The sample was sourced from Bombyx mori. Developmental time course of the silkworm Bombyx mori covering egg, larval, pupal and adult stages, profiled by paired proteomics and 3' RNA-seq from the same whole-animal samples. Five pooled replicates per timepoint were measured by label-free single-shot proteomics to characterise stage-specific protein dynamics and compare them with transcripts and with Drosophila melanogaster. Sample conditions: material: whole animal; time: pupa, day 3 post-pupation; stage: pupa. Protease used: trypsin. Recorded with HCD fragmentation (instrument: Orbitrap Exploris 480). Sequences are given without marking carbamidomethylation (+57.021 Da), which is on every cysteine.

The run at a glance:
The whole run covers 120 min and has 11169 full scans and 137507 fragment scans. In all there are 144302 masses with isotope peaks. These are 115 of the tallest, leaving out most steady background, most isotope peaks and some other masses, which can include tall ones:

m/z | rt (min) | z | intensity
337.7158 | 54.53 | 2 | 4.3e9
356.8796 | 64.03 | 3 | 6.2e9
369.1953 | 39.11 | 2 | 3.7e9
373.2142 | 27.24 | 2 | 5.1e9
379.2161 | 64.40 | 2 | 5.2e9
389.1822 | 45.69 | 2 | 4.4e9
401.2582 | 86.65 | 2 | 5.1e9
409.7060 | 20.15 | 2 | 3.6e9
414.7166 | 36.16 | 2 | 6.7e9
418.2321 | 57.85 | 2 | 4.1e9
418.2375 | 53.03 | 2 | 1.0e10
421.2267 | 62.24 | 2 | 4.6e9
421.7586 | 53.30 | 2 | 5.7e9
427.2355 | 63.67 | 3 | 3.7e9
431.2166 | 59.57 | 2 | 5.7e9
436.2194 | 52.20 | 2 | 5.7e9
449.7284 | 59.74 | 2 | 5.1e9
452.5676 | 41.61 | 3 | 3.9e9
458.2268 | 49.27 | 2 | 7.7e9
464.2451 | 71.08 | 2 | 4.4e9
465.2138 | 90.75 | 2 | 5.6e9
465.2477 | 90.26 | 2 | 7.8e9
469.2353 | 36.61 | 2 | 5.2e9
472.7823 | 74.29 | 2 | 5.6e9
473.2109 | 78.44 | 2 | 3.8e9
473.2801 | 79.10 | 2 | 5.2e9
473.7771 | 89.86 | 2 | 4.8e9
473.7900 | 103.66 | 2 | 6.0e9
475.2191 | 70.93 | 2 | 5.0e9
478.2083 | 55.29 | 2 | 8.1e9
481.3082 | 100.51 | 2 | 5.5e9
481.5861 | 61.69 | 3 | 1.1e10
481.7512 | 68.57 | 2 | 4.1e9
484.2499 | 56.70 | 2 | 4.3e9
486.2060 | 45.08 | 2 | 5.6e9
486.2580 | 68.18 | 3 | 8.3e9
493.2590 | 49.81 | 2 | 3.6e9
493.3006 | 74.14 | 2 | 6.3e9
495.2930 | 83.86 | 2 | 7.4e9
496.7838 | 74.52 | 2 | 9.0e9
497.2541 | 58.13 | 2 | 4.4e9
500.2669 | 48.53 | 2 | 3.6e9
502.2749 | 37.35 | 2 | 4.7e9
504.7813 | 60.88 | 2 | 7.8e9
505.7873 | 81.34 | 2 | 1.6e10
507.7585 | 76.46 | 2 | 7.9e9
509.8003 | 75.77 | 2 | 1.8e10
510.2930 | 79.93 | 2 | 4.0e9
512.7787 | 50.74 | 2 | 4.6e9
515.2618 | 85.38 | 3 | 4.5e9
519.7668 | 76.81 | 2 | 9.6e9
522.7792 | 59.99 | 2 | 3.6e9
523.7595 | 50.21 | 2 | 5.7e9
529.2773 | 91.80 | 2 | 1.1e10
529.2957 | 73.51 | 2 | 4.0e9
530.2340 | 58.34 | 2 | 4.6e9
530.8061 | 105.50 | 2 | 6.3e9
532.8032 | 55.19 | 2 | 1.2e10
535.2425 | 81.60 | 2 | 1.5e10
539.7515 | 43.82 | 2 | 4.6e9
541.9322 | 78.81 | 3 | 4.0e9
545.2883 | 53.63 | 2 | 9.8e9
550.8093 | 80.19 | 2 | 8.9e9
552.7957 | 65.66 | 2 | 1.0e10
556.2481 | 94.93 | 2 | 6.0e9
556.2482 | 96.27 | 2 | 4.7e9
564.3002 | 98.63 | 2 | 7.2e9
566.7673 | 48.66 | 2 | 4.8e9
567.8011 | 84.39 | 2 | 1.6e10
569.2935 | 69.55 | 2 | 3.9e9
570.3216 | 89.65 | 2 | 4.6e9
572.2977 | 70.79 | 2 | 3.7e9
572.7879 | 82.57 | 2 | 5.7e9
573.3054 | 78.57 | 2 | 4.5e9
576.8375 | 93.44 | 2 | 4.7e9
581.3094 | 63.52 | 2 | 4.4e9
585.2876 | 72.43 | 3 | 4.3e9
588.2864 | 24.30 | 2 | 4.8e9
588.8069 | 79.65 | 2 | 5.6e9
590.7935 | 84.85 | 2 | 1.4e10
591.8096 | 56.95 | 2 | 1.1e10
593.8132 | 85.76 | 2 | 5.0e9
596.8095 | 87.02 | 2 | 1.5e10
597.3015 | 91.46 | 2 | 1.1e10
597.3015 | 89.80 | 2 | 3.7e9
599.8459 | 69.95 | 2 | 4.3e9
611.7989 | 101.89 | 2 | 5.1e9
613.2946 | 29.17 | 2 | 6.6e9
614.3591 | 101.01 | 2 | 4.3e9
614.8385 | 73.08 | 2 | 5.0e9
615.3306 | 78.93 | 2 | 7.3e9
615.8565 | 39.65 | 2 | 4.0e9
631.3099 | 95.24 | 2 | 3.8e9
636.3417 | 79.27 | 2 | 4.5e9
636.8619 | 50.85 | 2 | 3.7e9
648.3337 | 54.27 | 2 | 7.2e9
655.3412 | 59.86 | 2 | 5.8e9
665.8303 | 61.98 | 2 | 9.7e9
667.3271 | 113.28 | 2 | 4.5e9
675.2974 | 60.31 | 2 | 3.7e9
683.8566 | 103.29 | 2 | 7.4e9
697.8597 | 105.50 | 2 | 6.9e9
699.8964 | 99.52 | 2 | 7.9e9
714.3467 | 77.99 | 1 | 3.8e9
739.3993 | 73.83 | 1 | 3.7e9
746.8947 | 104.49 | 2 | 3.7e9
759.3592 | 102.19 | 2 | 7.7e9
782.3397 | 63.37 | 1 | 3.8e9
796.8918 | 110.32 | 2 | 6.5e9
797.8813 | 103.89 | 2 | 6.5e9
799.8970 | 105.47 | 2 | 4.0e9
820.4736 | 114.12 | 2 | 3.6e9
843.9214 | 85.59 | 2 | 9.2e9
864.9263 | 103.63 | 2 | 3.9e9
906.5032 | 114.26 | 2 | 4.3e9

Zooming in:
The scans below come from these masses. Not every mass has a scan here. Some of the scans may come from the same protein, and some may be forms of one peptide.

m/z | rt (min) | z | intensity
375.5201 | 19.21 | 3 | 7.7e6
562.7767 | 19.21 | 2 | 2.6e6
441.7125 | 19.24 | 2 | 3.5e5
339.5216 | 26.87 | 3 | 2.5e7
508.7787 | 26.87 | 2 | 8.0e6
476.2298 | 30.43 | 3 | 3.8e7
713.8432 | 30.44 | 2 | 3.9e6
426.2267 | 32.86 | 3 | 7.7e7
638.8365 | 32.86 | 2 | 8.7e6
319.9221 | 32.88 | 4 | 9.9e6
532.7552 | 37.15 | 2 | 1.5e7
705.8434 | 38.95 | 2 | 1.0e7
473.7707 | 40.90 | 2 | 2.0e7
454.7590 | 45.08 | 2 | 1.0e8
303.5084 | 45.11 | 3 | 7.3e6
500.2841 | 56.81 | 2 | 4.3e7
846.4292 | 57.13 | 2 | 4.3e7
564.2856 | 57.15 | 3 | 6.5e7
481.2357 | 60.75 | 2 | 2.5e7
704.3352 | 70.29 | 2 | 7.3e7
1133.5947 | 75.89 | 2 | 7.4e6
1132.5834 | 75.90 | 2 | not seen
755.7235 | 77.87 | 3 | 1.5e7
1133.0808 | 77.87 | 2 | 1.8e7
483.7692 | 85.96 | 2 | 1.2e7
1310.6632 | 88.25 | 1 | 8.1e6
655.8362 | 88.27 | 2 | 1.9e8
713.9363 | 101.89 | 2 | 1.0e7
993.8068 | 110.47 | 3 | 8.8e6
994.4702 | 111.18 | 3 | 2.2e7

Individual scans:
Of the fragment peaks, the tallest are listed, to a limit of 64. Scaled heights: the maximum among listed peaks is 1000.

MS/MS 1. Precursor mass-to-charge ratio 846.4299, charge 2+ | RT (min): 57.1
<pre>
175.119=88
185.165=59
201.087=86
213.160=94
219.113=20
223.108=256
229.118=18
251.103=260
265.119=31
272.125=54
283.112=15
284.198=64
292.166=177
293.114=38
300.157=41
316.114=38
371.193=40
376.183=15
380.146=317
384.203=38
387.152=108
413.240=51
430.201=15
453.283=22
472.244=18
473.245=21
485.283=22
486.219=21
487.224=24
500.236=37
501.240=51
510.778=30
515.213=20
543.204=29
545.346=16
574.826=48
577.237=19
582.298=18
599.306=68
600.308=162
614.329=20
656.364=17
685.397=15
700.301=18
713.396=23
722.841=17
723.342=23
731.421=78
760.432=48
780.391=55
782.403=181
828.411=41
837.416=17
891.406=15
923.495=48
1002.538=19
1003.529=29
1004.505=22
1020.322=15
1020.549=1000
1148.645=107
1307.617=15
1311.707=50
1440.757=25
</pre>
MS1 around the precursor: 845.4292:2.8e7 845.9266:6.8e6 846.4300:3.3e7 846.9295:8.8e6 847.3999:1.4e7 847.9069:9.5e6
Possible sequences:
#1 SYEYKPYSQASVLR via the M+1 peak [almost certain, 99%]
Peaks accounted for: 175.119 -> y1; 185.165 -> int VL-CO; 213.160 -> int VL; 223.108 -> a2; 251.103 -> b2; 265.119 -> int YE-CO; 292.166 -> int YK; 293.114 -> int YE; 380.146 -> b3; 510.778 -> y9²⁺; 515.213 -> a4; 543.204 -> b4; 545.346 -> y5; 574.826 -> y10²⁺; 656.364 -> y11²⁺; 760.432 -> y7; 837.416 -> p-NH3²⁺; 923.495 -> y8; 1002.538 -> y9-H2O; 1003.529 -> y9-NH3; 1020.549 -> y9; 1148.645 -> y10; 1311.707 -> y11; 1440.757 -> y12

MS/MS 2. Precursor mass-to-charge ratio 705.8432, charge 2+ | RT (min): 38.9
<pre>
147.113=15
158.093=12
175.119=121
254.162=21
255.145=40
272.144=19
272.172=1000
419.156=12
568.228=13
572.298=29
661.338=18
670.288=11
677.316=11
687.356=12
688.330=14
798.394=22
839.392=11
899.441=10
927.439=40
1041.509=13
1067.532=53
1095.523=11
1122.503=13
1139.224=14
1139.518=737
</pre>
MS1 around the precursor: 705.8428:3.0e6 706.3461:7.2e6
Possible sequences:
#1 IGNMRPEEPDPR [highly likely, 90%]
Peaks accounted for: 158.093 -> y1-NH3; 175.119 -> y1; 254.162 -> y2-H2O; 255.145 -> y2-NH3; 272.172 -> y2; 568.228 -> int PEEPD; 572.298 -> b5; 798.394 -> b7; 839.392 -> y7; 899.441 -> a8; 927.439 -> b8; 1139.518 -> b10

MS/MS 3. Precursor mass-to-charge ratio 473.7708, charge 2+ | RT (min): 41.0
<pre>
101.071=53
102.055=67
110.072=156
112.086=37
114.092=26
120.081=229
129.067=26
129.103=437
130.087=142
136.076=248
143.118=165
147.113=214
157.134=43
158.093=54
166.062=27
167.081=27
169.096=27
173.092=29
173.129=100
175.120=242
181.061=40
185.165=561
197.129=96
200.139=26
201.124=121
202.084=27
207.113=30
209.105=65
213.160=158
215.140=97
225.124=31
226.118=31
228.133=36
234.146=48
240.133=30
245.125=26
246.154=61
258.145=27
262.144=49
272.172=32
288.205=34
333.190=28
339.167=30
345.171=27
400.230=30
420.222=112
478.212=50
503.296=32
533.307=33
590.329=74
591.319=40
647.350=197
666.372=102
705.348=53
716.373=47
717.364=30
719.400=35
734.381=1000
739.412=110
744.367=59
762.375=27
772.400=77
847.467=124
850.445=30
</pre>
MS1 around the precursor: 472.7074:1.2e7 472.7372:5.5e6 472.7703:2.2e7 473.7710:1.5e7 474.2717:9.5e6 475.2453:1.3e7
Possible sequences:
#1 VLSGGLSASR [almost certain, 99%]
Peaks accounted for: 112.086 -> immonium R-NH3; 158.093 -> y1-NH3; 173.129 -> int LS-CO; 175.120 -> y1; 185.165 -> a2; 201.124 -> int LS; 202.084 -> int SGG; 213.160 -> b2; 228.133 -> int GGL; 240.133 -> int LSG-H2O; 245.125 -> y2-NH3; 258.145 -> int LSG; 333.190 -> y3; 420.222 -> y4; 533.307 -> y5; 590.329 -> y6; 647.350 -> y7; 716.373 -> y8-H2O; 734.381 -> y8; 847.467 -> y9

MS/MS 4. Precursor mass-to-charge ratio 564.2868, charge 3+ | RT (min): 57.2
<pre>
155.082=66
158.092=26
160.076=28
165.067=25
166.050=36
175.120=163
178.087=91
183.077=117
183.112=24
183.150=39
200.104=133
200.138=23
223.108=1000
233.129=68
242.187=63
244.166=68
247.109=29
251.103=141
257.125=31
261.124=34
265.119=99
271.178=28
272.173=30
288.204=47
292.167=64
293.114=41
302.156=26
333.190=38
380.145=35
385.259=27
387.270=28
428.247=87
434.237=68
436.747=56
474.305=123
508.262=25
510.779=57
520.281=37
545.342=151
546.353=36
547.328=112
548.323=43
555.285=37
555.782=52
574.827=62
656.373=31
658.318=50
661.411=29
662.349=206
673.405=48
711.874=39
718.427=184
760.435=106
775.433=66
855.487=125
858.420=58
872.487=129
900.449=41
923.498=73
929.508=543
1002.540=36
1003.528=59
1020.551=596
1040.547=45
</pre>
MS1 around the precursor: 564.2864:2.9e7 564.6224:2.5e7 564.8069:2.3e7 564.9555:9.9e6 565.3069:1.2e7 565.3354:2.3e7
Possible sequences:
#1 SYEYKPYSQASVLR [almost certain, 99%]
Peaks accounted for: 158.092 -> y1-NH3; 175.120 -> y1; 200.104 -> int QA; 223.108 -> a2; 233.129 -> int PY-CO; 251.103 -> b2; 261.124 -> int PY; 265.119 -> int YE-CO; 271.178 -> y2-NH3; 288.204 -> y2; 292.167 -> int YK; 293.114 -> int YE; 380.145 -> b3; 387.270 -> y3; 474.305 -> y4; 510.779 -> y9²⁺; 545.342 -> y5; 574.827 -> y10²⁺; 656.373 -> y6-NH3; 673.405 -> y6; 711.874 -> y12-H2O²⁺; 760.435 -> y7; 923.498 -> y8; 1002.540 -> y9-H2O; 1003.528 -> y9-NH3; 1020.551 -> y9

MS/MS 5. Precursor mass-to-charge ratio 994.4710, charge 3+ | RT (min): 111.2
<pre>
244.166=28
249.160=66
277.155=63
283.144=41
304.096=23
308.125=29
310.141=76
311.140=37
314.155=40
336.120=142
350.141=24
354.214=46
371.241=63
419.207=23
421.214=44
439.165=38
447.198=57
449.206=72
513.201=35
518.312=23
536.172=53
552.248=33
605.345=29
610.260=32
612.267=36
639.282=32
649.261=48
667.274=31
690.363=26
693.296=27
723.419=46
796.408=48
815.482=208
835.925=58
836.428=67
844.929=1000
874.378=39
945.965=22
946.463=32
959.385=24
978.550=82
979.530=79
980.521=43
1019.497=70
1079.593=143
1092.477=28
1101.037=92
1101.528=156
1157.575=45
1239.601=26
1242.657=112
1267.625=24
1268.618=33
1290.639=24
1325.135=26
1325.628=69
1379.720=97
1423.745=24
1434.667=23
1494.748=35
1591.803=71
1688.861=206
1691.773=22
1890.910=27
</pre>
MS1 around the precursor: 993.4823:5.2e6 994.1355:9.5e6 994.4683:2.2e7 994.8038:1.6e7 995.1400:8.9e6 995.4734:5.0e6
Possible sequences:
#1 ISMN[Deamidated]GYIYFSDPPDHYTYPLSFPVR via the M+1 peak [highly likely, 90%]
Peaks accounted for: 249.160 -> int YI-CO; 277.155 -> int YI; 283.144 -> int YF-CO; 304.096 -> int MN[Deamidated]G; 310.141 -> int DPP; 311.140 -> int YF; 314.155 -> b3-H2O; 336.120 -> int N[Deamidated]GY; 354.214 -> y3-NH3; 371.241 -> y3; 447.198 -> b4; 449.206 -> int N[Deamidated]GYI; 513.201 -> int YFSD; 518.312 -> y4; 605.345 -> y5; 639.282 -> a6; 649.261 -> b6-H2O; 667.274 -> b6; 690.363 -> y11²⁺; 796.408 -> y13²⁺; 815.482 -> y7; 835.925 -> y14-H2O²⁺; 836.428 -> y14-NH3²⁺; 844.929 -> y14²⁺; 945.965 -> y16²⁺; 946.463 -> y16²⁺ iso1; 978.550 -> y8; 1019.497 -> y17²⁺; 1079.593 -> y9; 1101.037 -> y18²⁺; 1157.575 -> y19²⁺; 1242.657 -> y10; 1267.625 -> y21²⁺; 1325.135 -> y22²⁺; 1325.628 -> y22²⁺ iso1; 1379.720 -> y11; 1494.748 -> y12; 1591.803 -> y13; 1688.861 -> y14; 1890.910 -> y16

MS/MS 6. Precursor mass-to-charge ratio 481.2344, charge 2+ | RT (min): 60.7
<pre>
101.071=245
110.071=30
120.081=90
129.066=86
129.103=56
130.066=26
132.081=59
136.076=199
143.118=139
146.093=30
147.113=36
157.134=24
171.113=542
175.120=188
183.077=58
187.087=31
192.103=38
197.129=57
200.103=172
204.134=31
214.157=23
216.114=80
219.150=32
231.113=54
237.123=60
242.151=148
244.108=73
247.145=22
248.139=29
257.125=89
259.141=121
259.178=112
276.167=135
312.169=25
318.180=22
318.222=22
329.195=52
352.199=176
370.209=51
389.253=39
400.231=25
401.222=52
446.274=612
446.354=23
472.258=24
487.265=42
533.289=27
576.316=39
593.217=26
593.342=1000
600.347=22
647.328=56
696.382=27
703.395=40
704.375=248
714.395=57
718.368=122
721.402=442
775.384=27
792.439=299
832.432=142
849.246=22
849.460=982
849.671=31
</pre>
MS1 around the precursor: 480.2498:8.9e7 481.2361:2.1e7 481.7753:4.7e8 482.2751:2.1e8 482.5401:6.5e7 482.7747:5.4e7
Possible sequences:
#1 GWANGFPGR [more likely than not, 65%]
Peaks accounted for: 120.081 -> immonium F; 175.120 -> y1; 216.114 -> a2; 244.108 -> b2; 312.169 -> y3-NH3; 329.195 -> y3; 533.289 -> y5; 647.328 -> y6; 718.368 -> y7
Probably mixed in: LGAQFGITR (2+), giving 171.113 -> b2; 242.151 -> b3; 276.167 -> y2; 370.209 -> b4; 389.253 -> y3; 446.274 -> y4; 593.342 -> y5; 721.402 -> y6; 792.439 -> y7; 849.460 -> y8

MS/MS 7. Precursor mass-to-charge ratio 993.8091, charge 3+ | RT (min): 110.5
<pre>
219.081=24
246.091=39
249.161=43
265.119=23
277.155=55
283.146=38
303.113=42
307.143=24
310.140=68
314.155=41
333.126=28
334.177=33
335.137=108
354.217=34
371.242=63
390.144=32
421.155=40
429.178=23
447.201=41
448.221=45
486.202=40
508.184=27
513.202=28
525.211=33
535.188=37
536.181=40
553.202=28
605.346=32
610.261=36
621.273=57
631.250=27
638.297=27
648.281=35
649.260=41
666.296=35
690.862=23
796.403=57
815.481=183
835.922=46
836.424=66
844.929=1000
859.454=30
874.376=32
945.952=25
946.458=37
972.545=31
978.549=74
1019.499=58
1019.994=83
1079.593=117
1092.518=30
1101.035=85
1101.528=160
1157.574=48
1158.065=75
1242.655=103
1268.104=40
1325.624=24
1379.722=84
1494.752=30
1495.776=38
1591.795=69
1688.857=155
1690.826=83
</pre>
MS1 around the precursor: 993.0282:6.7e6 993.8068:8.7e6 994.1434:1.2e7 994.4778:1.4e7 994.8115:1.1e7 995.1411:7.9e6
Possible sequences:
#1 ISMNGYIYFSDPPDHYTYPLSFPVR [almost certain, 99%]
Peaks accounted for: 219.081 -> int SM; 246.091 -> int MN; 249.161 -> int YI-CO; 265.119 -> int YT; 277.155 -> int YI; 303.113 -> int MNG; 310.140 -> int DPP; 314.155 -> b3-H2O; 333.126 -> int SMN; 334.177 -> int GYI; 335.137 -> int NGY; 354.217 -> y3-NH3; 371.242 -> y3; 429.178 -> b4-NH3; 447.201 -> int PPDH; 448.221 -> int NGYI; 486.202 -> b5-NH3; 513.202 -> int YFSD; 605.346 -> y5; 638.297 -> a6; 648.281 -> b6-H2O; 649.260 -> b6-NH3; 666.296 -> b6; 796.403 -> y13²⁺; 815.481 -> y7; 835.922 -> y14-H2O²⁺; 836.424 -> y14-NH3²⁺; 844.929 -> y14²⁺; 945.952 -> y16²⁺; 946.458 -> y16²⁺ iso1; 978.549 -> y8; 1019.499 -> y17²⁺; 1019.994 -> y17²⁺ iso1; 1079.593 -> y9; 1092.518 -> y18-NH3²⁺; 1101.035 -> y18²⁺; 1101.528 -> y18²⁺ iso1; 1157.574 -> y19²⁺; 1242.655 -> y10; 1379.722 -> y11; 1494.752 -> y12; 1591.795 -> y13; 1688.857 -> y14

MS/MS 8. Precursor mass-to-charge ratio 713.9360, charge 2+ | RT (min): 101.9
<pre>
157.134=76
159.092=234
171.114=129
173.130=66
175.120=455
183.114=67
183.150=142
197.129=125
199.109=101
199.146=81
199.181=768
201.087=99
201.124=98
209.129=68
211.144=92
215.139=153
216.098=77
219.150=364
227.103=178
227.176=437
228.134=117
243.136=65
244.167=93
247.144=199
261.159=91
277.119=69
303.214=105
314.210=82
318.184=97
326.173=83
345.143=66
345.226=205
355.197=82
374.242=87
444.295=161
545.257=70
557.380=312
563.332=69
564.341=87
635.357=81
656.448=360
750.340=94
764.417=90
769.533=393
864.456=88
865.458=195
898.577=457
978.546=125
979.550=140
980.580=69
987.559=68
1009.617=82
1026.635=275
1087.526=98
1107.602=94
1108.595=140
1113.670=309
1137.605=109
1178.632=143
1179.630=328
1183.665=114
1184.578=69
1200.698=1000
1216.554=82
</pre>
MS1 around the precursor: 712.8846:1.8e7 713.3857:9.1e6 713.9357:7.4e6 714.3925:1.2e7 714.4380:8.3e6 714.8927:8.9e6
Possible sequences:
#1 LLSSQELVLVAVR [almost certain, 99%]
Peaks accounted for: 171.114 -> int VA; 173.130 -> int LS-CO; 175.120 -> y1; 183.114 -> int LS-H2O; 199.181 -> a2; 201.124 -> int LS; 215.139 -> int EL-CO; 216.098 -> int SQ; 227.176 -> b2; 243.136 -> int EL; 314.210 -> b3; 345.143 -> int SQE; 345.226 -> y3; 444.295 -> y4; 557.380 -> y5; 656.448 -> y6; 769.533 -> y7; 898.577 -> y8; 1009.617 -> y9-NH3; 1026.635 -> y9; 1113.670 -> y10; 1183.665 -> y11-NH3; 1200.698 -> y11

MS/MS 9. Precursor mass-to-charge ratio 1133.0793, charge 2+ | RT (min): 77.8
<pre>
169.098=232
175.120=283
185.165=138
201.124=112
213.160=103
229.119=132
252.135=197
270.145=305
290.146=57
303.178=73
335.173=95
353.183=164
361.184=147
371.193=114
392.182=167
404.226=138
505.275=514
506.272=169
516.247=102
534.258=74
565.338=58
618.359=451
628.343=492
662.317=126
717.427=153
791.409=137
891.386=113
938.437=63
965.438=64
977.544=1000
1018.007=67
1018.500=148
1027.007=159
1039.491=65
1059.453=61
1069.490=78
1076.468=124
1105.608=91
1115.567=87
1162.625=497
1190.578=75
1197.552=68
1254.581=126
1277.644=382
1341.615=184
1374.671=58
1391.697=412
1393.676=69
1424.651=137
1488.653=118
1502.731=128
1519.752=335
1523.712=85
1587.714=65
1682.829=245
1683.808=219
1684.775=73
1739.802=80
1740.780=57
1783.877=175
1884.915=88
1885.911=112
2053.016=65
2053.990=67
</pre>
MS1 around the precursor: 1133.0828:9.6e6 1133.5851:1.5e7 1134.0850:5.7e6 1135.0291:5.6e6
Possible sequences:
#1 VLPATTYQNN[Deamidated]GQPYVITTQR [almost certain, 99%]
Peaks accounted for: 169.098 -> int PA; 175.120 -> y1; 185.165 -> a2; 213.160 -> b2; 252.135 -> int PAT-H2O; 270.145 -> int PAT; 303.178 -> y2; 371.193 -> int PATT; 404.226 -> y3; 505.275 -> y4; 534.258 -> int PATTY; 565.338 -> b6-H2O; 618.359 -> y5; 662.317 -> int PATTYQ; 717.427 -> y6; 977.544 -> y8; 1018.007 -> y18-H2O²⁺; 1018.500 -> y18-NH3²⁺; 1027.007 -> y18²⁺; 1105.608 -> y9; 1162.625 -> y10; 1277.644 -> y11; 1374.671 -> y12-NH3; 1391.697 -> y12; 1502.731 -> y13-NH3; 1519.752 -> y13; 1682.829 -> y14; 1783.877 -> y15; 1884.915 -> y16; 1885.911 -> y16 iso1; 2053.016 -> y18

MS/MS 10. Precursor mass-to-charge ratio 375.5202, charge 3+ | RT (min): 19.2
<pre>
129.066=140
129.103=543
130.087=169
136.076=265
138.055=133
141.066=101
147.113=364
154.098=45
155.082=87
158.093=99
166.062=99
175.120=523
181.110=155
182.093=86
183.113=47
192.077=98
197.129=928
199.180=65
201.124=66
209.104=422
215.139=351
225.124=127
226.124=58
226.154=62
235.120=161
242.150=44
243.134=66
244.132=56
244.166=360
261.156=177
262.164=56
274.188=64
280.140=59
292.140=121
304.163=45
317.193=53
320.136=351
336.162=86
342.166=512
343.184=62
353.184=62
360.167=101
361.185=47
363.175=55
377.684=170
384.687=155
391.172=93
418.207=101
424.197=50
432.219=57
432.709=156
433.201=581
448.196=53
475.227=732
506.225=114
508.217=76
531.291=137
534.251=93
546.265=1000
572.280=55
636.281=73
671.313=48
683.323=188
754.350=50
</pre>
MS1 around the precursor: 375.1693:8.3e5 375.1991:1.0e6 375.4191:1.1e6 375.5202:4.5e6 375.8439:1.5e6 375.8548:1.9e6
Possible sequences:
#1 ELQAHAGGGER [almost certain, 99%]
Peaks accounted for: 129.066 -> int AG; 158.093 -> y1-NH3; 175.120 -> y1; 181.110 -> int AH-CO; 209.104 -> int AH; 215.139 -> a2; 225.124 -> b2-H2O; 242.150 -> int LQ; 243.134 -> b2; 280.140 -> int AHA; 304.163 -> y2; 342.166 -> y7²⁺; 353.184 -> b3-H2O; 361.185 -> y3; 377.684 -> y8²⁺; 418.207 -> y4; 432.709 -> y9-H2O²⁺; 433.201 -> y9-NH3²⁺; 475.227 -> y5; 546.265 -> y6; 683.323 -> y7

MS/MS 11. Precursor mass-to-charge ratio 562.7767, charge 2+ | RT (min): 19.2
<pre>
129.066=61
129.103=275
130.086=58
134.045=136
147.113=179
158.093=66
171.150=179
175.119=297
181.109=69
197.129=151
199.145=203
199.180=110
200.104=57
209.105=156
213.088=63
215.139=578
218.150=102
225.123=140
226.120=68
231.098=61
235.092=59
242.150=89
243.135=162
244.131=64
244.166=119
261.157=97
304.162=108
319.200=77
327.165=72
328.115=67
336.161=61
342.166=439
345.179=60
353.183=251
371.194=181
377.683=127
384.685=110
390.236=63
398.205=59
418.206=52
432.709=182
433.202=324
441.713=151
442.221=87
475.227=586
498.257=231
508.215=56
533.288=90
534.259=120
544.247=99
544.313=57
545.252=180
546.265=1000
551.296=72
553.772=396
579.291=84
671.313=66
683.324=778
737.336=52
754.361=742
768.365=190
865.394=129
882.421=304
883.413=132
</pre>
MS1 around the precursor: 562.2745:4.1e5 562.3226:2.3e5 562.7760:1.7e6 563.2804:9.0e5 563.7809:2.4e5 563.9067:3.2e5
The same neutral mass as scan 10, at another charge and at about the same time. Recurring here: that scan's y1, y2, y4, y5, y6, y7, y7²⁺ and y8²⁺.
Possible sequences:
#1 ELQAHAGGGER [almost certain, 99%]
Peaks accounted for: 129.066 -> int AG; 158.093 -> y1-NH3; 175.119 -> y1; 181.109 -> int AH-CO; 200.104 -> int QA; 209.105 -> int AH; 215.139 -> a2; 225.123 -> b2-H2O; 242.150 -> int LQ; 243.135 -> b2; 304.162 -> y2; 342.166 -> y7²⁺; 353.183 -> b3-H2O; 371.194 -> b3; 377.683 -> y8²⁺; 418.206 -> y4; 432.709 -> y9-H2O²⁺; 433.202 -> y9-NH3²⁺; 441.713 -> y9²⁺; 475.227 -> y5; 498.257 -> y10²⁺; 546.265 -> y6; 551.296 -> a5; 553.772 -> p-H2O²⁺; 579.291 -> b5; 683.324 -> y7; 737.336 -> y8-NH3; 754.361 -> y8; 865.394 -> y9-NH3; 882.421 -> y9

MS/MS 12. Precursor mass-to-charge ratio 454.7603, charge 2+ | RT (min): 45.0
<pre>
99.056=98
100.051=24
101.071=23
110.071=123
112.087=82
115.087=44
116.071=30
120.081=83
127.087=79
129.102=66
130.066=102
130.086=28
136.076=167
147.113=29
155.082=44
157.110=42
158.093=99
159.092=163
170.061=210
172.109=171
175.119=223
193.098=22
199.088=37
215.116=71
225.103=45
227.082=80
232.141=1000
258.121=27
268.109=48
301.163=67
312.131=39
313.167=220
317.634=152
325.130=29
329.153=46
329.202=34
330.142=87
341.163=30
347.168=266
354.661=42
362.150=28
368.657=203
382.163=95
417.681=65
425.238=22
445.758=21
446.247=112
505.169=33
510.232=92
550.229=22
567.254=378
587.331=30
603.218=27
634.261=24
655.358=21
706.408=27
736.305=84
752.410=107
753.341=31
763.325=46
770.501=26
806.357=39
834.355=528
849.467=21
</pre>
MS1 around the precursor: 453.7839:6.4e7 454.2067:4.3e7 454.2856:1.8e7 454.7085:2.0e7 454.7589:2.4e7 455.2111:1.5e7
Possible sequences:
#1 RPGIYFR [highly likely, 90%]
Peaks accounted for: 112.087 -> immonium R-NH3; 120.081 -> immonium F; 136.076 -> immonium Y; 157.110 -> y1-H2O; 158.093 -> y1-NH3; 175.119 -> y1; 445.758 -> p-H2O²⁺; 446.247 -> p-NH3²⁺; 587.331 -> b5; 655.358 -> y5; 752.410 -> y6

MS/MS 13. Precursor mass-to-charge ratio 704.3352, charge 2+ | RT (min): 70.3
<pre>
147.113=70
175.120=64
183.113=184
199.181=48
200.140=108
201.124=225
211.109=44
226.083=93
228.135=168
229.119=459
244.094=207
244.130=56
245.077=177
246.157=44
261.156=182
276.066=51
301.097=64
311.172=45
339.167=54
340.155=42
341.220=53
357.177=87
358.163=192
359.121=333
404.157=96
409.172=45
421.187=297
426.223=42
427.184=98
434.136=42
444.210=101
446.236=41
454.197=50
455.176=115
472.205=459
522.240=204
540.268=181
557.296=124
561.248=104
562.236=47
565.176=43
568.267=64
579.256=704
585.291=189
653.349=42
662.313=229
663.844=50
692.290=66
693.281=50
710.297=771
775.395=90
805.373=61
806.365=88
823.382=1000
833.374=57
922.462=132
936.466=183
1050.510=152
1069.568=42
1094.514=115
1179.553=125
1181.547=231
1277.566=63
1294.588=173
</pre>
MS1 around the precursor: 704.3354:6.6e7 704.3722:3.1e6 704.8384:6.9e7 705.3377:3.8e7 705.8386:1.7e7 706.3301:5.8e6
Possible sequences:
#1 IDENILMGTCNK [almost certain, 99%]
Peaks accounted for: 147.113 -> y1; 201.124 -> a2; 211.109 -> b2-H2O; 226.083 -> int EN-H2O; 229.119 -> b2; 244.094 -> int EN; 244.130 -> y2-NH3; 245.077 -> int DE; 261.156 -> y2; 339.167 -> int ENI-H2O; 340.155 -> b3-H2O; 341.220 -> int NIL; 357.177 -> int ENI; 358.163 -> b3; 359.121 -> int DEN; 404.157 -> y3-NH3; 421.187 -> y3; 444.210 -> a4; 454.197 -> b4-H2O; 455.176 -> b4-NH3; 472.205 -> b4; 522.240 -> y4; 557.296 -> a5; 561.248 -> y5-H2O; 568.267 -> b5-NH3; 579.256 -> y5; 585.291 -> b5; 692.290 -> y6-H2O; 710.297 -> y6; 805.373 -> y7-H2O; 823.382 -> y7; 936.466 -> y8; 1050.510 -> y9; 1179.553 -> y10; 1294.588 -> y11
Probably mixed in: INSGDFISEAEAR (2+), giving 175.120 -> y1; 228.135 -> b2; 246.157 -> y2; 446.236 -> y4; 662.313 -> y6; 775.395 -> y7; 922.462 -> y8; 1094.514 -> y10; 1181.547 -> y11

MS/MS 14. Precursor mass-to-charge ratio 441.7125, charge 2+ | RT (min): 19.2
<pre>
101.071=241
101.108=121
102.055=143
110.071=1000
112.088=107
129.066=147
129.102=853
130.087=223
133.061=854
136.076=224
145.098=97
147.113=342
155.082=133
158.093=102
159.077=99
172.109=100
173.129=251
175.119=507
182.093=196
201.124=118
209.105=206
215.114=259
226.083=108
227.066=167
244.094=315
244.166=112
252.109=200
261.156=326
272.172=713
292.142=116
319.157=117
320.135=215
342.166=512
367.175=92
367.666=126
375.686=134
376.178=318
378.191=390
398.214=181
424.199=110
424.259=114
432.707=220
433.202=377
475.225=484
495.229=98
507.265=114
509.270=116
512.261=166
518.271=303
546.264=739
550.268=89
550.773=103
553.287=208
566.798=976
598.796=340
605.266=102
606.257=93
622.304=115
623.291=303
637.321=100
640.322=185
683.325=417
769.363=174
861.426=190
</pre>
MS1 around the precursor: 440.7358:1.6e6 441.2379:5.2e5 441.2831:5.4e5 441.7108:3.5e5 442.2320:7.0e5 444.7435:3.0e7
Compared with scan 10, the neutral mass is about 242.13 Da lighter. Recurring here: scan 10's y1, y5, y6, y7 and y7²⁺.
Possible sequences:
#1 QAHAGGGER [almost certain, 99%]
Peaks accounted for: 101.071 -> a1; 102.055 -> immonium E; 110.071 -> immonium H; 112.088 -> immonium R-NH3; 158.093 -> y1-NH3; 172.109 -> a2; 175.119 -> y1; 182.093 -> b2-H2O; 226.083 -> int GGE-H2O; 244.094 -> int GGE; 319.157 -> b3-H2O; 320.135 -> b3-NH3; 342.166 -> y7²⁺; 432.707 -> p-H2O²⁺; 433.202 -> p-NH3²⁺; 475.225 -> y5; 546.264 -> y6; 683.325 -> y7

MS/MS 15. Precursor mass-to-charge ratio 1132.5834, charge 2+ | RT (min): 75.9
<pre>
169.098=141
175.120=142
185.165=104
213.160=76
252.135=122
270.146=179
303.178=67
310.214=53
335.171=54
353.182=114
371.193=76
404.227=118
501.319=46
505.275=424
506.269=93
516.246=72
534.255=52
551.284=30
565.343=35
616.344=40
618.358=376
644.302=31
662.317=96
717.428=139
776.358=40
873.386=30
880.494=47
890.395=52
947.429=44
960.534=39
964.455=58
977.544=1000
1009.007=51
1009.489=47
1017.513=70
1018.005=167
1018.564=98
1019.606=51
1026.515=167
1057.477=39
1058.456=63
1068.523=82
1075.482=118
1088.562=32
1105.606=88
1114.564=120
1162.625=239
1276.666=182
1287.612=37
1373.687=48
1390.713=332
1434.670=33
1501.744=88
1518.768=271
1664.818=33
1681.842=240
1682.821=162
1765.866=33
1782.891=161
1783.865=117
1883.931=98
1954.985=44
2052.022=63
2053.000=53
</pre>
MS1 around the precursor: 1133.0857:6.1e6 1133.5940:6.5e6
Relative to scan 9, the neutral mass is about 0.99 Da lighter. Shared peaks include that scan's y2, y3, y4, y5, y6, y8, y9 and y10. Moved by the same mass: scan 9's y11 to 1276.666, y12 to 1390.713, y13 to 1518.768, y14 to 1681.842, y15 to 1782.891.
Possible sequences:
#1 VLPATTYQNNGQPYVITTQR [almost certain, 99%]
Peaks accounted for: 169.098 -> int PA; 175.120 -> y1; 185.165 -> a2; 213.160 -> b2; 252.135 -> int PAT-H2O; 270.146 -> int PAT; 303.178 -> y2; 310.214 -> b3; 371.193 -> int PATT; 404.227 -> y3; 505.275 -> y4; 534.255 -> int PATTY; 618.358 -> y5; 662.317 -> int PATTYQ; 717.428 -> y6; 880.494 -> y7; 977.544 -> y8; 1017.513 -> y18-H2O²⁺; 1018.005 -> y18-NH3²⁺; 1026.515 -> y18²⁺; 1105.606 -> y9; 1162.625 -> y10; 1276.666 -> y11; 1373.687 -> y12-NH3; 1390.713 -> y12; 1501.744 -> y13-NH3; 1518.768 -> y13; 1664.818 -> y14-NH3; 1681.842 -> y14; 1765.866 -> y15-NH3; 1782.891 -> y15; 1883.931 -> y16; 1954.985 -> y17; 2052.022 -> y18

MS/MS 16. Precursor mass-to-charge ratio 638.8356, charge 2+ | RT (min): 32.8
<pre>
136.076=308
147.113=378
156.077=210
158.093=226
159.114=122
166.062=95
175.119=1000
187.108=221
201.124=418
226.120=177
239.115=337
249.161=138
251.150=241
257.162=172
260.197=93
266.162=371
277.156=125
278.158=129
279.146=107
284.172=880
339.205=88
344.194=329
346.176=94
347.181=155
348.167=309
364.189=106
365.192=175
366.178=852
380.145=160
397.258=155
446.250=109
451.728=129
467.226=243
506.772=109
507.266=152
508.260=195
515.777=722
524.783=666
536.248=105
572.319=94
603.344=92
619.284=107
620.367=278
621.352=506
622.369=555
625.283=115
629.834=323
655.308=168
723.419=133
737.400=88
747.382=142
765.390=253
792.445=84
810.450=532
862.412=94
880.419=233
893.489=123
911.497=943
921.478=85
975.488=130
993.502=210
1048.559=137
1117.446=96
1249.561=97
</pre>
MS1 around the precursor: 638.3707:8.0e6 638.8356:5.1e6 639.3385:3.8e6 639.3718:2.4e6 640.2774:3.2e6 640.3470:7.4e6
Possible sequences:
#1 DIHTSTPQIHK [almost certain, 99%]
Peaks accounted for: 147.113 -> y1; 201.124 -> a2; 226.120 -> int PQ; 239.115 -> int HT; 251.150 -> int IH; 266.162 -> y2-H2O; 284.172 -> y2; 339.205 -> int PQI; 348.167 -> b3-H2O; 366.178 -> b3; 397.258 -> y3; 467.226 -> b4; 515.777 -> y9-H2O²⁺; 524.783 -> y9²⁺; 536.248 -> b5-H2O; 572.319 -> y10-H2O²⁺; 622.369 -> y5; 629.834 -> p-H2O²⁺; 655.308 -> b6; 723.419 -> y6; 792.445 -> y7-H2O; 810.450 -> y7; 862.412 -> b8-H2O; 880.419 -> b8; 893.489 -> y8-H2O; 911.497 -> y8; 975.488 -> b9-H2O; 993.502 -> b9; 1048.559 -> y9

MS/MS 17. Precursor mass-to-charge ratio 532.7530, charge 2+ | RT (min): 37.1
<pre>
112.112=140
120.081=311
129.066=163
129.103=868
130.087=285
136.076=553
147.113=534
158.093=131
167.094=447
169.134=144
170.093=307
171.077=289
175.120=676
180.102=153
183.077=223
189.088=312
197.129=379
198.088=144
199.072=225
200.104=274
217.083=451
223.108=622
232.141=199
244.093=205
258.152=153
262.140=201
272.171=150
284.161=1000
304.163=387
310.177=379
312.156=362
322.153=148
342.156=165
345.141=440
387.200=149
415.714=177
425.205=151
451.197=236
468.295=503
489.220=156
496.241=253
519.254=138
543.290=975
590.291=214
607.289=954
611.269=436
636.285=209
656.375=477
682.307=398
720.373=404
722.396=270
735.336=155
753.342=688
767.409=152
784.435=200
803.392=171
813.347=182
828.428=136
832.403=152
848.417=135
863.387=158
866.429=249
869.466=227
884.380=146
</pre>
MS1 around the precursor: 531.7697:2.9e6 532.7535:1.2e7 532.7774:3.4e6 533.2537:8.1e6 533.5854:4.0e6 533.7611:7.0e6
Possible sequences:
#1 TDQLGVEM[Oxidation]R [highly likely, 90%]
Peaks accounted for: 158.093 -> y1-NH3; 175.120 -> y1; 189.088 -> a2; 199.072 -> b2-H2O; 217.083 -> b2; 322.153 -> y2; 345.141 -> b3; 387.200 -> y3-CH4SO; 415.714 -> y7-H2O²⁺; 451.197 -> y3; 543.290 -> y5-CH4SO; 607.289 -> y5; 656.375 -> y6-CH4SO; 720.373 -> y6; 784.435 -> y7-CH4SO

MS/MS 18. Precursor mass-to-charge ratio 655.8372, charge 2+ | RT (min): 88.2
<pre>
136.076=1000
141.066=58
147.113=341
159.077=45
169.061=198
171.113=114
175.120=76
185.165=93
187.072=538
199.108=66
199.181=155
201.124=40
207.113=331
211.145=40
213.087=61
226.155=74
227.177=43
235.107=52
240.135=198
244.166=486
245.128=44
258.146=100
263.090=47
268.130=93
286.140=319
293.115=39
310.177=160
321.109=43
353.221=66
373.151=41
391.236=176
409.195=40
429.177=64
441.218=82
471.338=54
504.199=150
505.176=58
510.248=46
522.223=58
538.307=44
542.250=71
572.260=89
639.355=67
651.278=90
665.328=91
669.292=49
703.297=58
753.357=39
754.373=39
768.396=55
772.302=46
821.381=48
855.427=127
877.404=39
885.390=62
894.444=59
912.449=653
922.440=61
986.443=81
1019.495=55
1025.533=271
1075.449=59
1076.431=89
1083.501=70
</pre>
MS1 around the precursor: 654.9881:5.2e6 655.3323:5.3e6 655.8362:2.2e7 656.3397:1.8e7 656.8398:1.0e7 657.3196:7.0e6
Possible sequences:
#1 EGVIGSETFFPK [almost certain, 99%]
Peaks accounted for: 147.113 -> y1; 159.077 -> a2; 169.061 -> b2-H2O; 171.113 -> int IG; 187.072 -> b2; 226.155 -> y2-H2O; 244.166 -> y2; 245.128 -> int FP; 258.146 -> a3; 268.130 -> b3-H2O; 286.140 -> b3; 391.236 -> y3; 538.307 -> y4; 639.355 -> y5; 768.396 -> y6; 855.427 -> y7; 894.444 -> y8-H2O; 912.449 -> y8; 1025.533 -> y9

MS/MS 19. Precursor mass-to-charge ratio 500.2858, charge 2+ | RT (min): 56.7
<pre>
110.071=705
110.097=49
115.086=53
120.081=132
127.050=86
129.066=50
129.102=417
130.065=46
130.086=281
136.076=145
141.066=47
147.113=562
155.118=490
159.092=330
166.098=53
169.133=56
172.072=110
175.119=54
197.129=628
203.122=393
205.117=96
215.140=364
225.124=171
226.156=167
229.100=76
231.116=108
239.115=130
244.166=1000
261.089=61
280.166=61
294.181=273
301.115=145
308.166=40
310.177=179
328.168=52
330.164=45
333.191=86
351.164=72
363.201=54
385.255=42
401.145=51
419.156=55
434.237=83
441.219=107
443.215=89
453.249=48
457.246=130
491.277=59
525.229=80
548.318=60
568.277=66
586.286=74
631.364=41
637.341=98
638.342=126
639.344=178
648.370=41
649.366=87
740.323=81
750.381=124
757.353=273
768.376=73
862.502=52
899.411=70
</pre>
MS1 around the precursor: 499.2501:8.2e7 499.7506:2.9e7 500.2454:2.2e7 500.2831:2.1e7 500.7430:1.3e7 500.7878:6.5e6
Possible sequences:
#1 HTITITWK [almost certain, 99%]
Peaks accounted for: 110.071 -> immonium H; 129.102 -> y1-H2O; 130.086 -> y1-NH3; 147.113 -> y1; 159.092 -> immonium W; 239.115 -> b2; 333.191 -> y2; 434.237 -> y3; 453.249 -> b4; 491.277 -> p-H2O²⁺; 548.318 -> b5-H2O; 648.370 -> y5; 649.366 -> b6-H2O; 862.502 -> y7

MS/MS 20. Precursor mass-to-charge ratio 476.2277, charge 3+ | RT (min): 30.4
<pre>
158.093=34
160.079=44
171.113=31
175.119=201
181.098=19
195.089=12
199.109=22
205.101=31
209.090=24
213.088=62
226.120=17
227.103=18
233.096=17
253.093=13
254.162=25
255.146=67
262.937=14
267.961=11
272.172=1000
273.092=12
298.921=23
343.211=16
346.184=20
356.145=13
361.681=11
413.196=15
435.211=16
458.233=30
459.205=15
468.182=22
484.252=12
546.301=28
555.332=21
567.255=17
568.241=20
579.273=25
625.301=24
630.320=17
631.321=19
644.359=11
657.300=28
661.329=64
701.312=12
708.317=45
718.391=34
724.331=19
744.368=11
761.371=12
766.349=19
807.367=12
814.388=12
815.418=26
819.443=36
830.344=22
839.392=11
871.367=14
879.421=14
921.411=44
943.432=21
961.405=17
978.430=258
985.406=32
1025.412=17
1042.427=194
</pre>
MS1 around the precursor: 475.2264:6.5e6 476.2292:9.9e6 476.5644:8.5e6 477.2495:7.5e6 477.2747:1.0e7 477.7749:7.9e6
Compared with scan 2, this peptide measures about 15.99 Da heavier. Shared peaks include scan 2's y1, y2 and y7. Moved by the same mass: that scan's b7 to 814.388, b8 to 943.432.
Possible sequences:
#1 IGNM[Oxidation]RPEEPDPR [highly likely, 90%]
Peaks accounted for: 158.093 -> y1-NH3; 171.113 -> b2; 175.119 -> y1; 199.109 -> int PE-CO; 213.088 -> int PD; 227.103 -> int PE; 254.162 -> y2-H2O; 255.146 -> y2-NH3; 272.172 -> y2; 356.145 -> int PEE; 484.252 -> y4; 625.301 -> y11-CH4SO²⁺; 657.300 -> y11²⁺; 724.331 -> y6-H2O; 814.388 -> b7; 839.392 -> y7; 943.432 -> b8
Probably mixed in: DHSGAVPEGTEPAR (3+), giving 253.093 -> b2; 343.211 -> y3; 468.182 -> b5; 567.255 -> b6; 630.320 -> y6

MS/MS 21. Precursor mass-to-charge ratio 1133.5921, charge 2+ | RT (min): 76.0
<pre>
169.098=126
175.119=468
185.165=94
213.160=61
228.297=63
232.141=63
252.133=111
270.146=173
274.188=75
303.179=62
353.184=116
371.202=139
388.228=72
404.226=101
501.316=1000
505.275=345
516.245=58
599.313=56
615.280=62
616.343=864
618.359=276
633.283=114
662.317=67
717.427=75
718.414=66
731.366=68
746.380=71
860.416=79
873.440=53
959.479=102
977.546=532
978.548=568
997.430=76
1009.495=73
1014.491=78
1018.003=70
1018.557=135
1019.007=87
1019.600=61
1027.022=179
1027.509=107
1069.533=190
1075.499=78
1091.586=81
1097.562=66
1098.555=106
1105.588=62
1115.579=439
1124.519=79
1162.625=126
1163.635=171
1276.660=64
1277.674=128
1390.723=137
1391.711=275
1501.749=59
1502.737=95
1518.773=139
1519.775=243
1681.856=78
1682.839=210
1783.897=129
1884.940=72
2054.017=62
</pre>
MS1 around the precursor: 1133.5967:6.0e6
Possible sequences:
#1 VLPATTYQNNGQPYVITTQR via the M+2 peak [more likely than not, 75%]
#2 VLPATTYQN[Deamidated]NGQPYVITTQR via the M+1 peak [less likely, 15%]
#3 VLPATTYQNN[Deamidated]GQPYVITTQR via the M+1 peak [less likely, 5%]
#4 VLPATTYQ[Deamidated]NNGQPYVITTQR via the M+1 peak [less likely, 5%]
Fragments explained for the leading candidate: 175.119 -> y1; 185.165 -> a2; 213.160 -> b2; 252.133 -> int PAT-H2O; 270.146 -> int PAT; 303.179 -> y2; 404.226 -> y3; 505.275 -> y4; 618.359 -> y5; 662.317 -> int PATTYQ; 717.427 -> y6; 977.546 -> y8; 978.548 -> y8 iso1; 1018.003 -> y18-NH3²⁺; 1162.625 -> y10; 1163.635 -> y10 iso1; 1276.660 -> y11; 1390.723 -> y12; 1501.749 -> y13-NH3; 1518.773 -> y13; 1519.775 -> y13 iso1

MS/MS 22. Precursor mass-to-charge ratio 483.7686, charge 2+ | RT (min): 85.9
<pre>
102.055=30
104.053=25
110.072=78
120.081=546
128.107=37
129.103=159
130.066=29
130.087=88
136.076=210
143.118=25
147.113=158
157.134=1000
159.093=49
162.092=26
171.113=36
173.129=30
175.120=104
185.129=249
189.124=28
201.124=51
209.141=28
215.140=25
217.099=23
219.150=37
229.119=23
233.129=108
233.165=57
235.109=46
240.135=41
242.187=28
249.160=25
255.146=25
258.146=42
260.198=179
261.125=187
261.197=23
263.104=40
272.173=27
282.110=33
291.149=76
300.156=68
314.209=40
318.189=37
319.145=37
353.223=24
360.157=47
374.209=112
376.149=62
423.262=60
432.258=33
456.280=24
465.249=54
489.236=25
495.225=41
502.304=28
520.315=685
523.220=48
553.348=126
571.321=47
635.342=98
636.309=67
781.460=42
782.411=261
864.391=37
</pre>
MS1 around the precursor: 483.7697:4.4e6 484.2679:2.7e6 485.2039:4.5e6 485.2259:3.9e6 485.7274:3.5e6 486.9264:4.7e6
Possible sequences:
#1 ALFDPYLK [almost certain, 99%]
Peaks accounted for: 120.081 -> immonium F; 129.103 -> y1-H2O; 130.087 -> y1-NH3; 136.076 -> immonium Y; 147.113 -> y1; 157.134 -> a2; 185.129 -> b2; 233.129 -> int PY-CO; 235.109 -> int FD-CO; 242.187 -> y2-H2O; 260.198 -> y2; 261.125 -> int PY; 263.104 -> int FD; 360.157 -> int FDP; 374.209 -> int PYL; 376.149 -> int DPY; 423.262 -> y3; 489.236 -> int DPYL; 502.304 -> y4-H2O; 520.315 -> y4; 523.220 -> int FDPY; 635.342 -> y5; 782.411 -> y6

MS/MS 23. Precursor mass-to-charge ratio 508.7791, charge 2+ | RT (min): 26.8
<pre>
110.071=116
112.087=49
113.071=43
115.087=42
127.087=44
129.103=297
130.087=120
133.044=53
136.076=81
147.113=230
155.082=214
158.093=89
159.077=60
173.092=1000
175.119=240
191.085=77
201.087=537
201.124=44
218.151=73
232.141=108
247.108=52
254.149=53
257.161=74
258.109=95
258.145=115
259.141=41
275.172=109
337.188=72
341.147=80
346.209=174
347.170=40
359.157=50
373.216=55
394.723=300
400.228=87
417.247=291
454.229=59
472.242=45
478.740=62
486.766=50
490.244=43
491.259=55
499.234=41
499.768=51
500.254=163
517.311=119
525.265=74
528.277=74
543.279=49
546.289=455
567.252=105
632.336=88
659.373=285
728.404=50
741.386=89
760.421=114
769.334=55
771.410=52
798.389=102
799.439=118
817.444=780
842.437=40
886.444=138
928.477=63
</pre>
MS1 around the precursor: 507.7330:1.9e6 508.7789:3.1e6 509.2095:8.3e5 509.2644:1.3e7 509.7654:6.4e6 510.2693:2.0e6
Possible sequences:
#1 LDRDLQTR [highly likely, 90%]
Peaks accounted for: 112.087 -> immonium R-NH3; 158.093 -> y1-NH3; 175.119 -> y1; 201.124 -> a2; 259.141 -> y2-NH3; 394.723 -> y6²⁺; 499.768 -> p-H2O²⁺; 517.311 -> y4; 632.336 -> y5; 741.386 -> b6; 771.410 -> y6-NH3; 842.437 -> b7; 886.444 -> y7-NH3

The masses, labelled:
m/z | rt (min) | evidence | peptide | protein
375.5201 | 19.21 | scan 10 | ELQAHAGGGER | AP-3 complex subunit beta (A0A8R2R759)
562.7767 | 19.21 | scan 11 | ELQAHAGGGER | AP-3 complex subunit beta (A0A8R2R759)
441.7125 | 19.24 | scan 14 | QAHAGGGER | AP-3 complex subunit beta (A0A8R2R759)
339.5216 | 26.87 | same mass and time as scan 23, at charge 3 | LDRDLQTR | Protein mesh (H9JIQ1)
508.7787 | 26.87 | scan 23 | LDRDLQTR | Protein mesh (H9JIQ1)
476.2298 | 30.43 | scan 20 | IGNM[Oxidation]RPEEPDPR | Protein mesh (H9JIQ1)
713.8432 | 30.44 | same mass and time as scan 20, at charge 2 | IGNM[Oxidation]RPEEPDPR | Protein mesh (H9JIQ1)
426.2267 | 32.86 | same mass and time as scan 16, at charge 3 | DIHTSTPQIHK | Protein mesh (H9JIQ1)
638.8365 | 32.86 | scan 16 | DIHTSTPQIHK | Protein mesh (H9JIQ1)
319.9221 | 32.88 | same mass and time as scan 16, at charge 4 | DIHTSTPQIHK | Protein mesh (H9JIQ1)
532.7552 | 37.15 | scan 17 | TDQLGVEM[Oxidation]R | Protein mesh (H9JIQ1)
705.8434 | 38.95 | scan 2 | IGNMRPEEPDPR | Protein mesh (H9JIQ1)
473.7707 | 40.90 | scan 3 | VLSGGLSASR | AP-3 complex subunit beta (A0A8R2R759)
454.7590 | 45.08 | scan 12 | RPGIYFR | Protein mesh (H9JIQ1)
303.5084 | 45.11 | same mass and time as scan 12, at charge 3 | RPGIYFR | Protein mesh (H9JIQ1)
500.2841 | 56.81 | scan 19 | HTITITWK | Protein mesh (H9JIQ1)
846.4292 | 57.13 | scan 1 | SYEYKPYSQASVLR via the M+1 peak | Protein mesh (H9JIQ1)
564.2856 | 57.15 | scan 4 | SYEYKPYSQASVLR | Protein mesh (H9JIQ1)
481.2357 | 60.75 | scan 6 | GWANGFPGR (uncertain) | Protein mesh (H9JIQ1), if the peptide is right
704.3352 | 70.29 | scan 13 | IDENILMGTCNK | Protein mesh (H9JIQ1)
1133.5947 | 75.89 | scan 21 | VLPATTYQNNGQPYVITTQR via the M+2 peak (uncertain) | Protein mesh (H9JIQ1)
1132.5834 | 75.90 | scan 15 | VLPATTYQNNGQPYVITTQR | Protein mesh (H9JIQ1)
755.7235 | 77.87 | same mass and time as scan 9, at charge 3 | VLPATTYQNN[Deamidated]GQPYVITTQR | Protein mesh (H9JIQ1)
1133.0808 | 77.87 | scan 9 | VLPATTYQNN[Deamidated]GQPYVITTQR | Protein mesh (H9JIQ1)
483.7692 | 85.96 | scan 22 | ALFDPYLK | AP-3 complex subunit beta (A0A8R2R759)
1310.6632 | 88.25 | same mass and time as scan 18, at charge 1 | EGVIGSETFFPK | Protein mesh (H9JIQ1)
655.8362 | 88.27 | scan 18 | EGVIGSETFFPK | Protein mesh (H9JIQ1)
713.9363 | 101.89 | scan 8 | LLSSQELVLVAVR | AP-3 complex subunit beta (A0A8R2R759)
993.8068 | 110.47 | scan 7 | ISMNGYIYFSDPPDHYTYPLSFPVR | Protein mesh (H9JIQ1)
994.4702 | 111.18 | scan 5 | ISMN[Deamidated]GYIYFSDPPDHYTYPLSFPVR via the M+1 peak | Protein mesh (H9JIQ1)

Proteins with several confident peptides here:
- Scans 1, 2, 4, 5, 7, 9, 12, 13, 15, 16, 17, 18, 19, 20, 21 and 23: 11 peptides of Protein mesh (H9JIQ1). These scans cover residues 128-147, 174-184, 202-226, 246-281, 290-309, 380-393 and 412-423 of its 1583 residues. Scan 6 may belong here too.
- Scans 3, 8, 10, 11, 14 and 22: 5 peptides of AP-3 complex subunit beta (A0A8R2R759). These scans cover residues 359-366, 401-411, 829-838 and 997-1009 of its 1046 residues.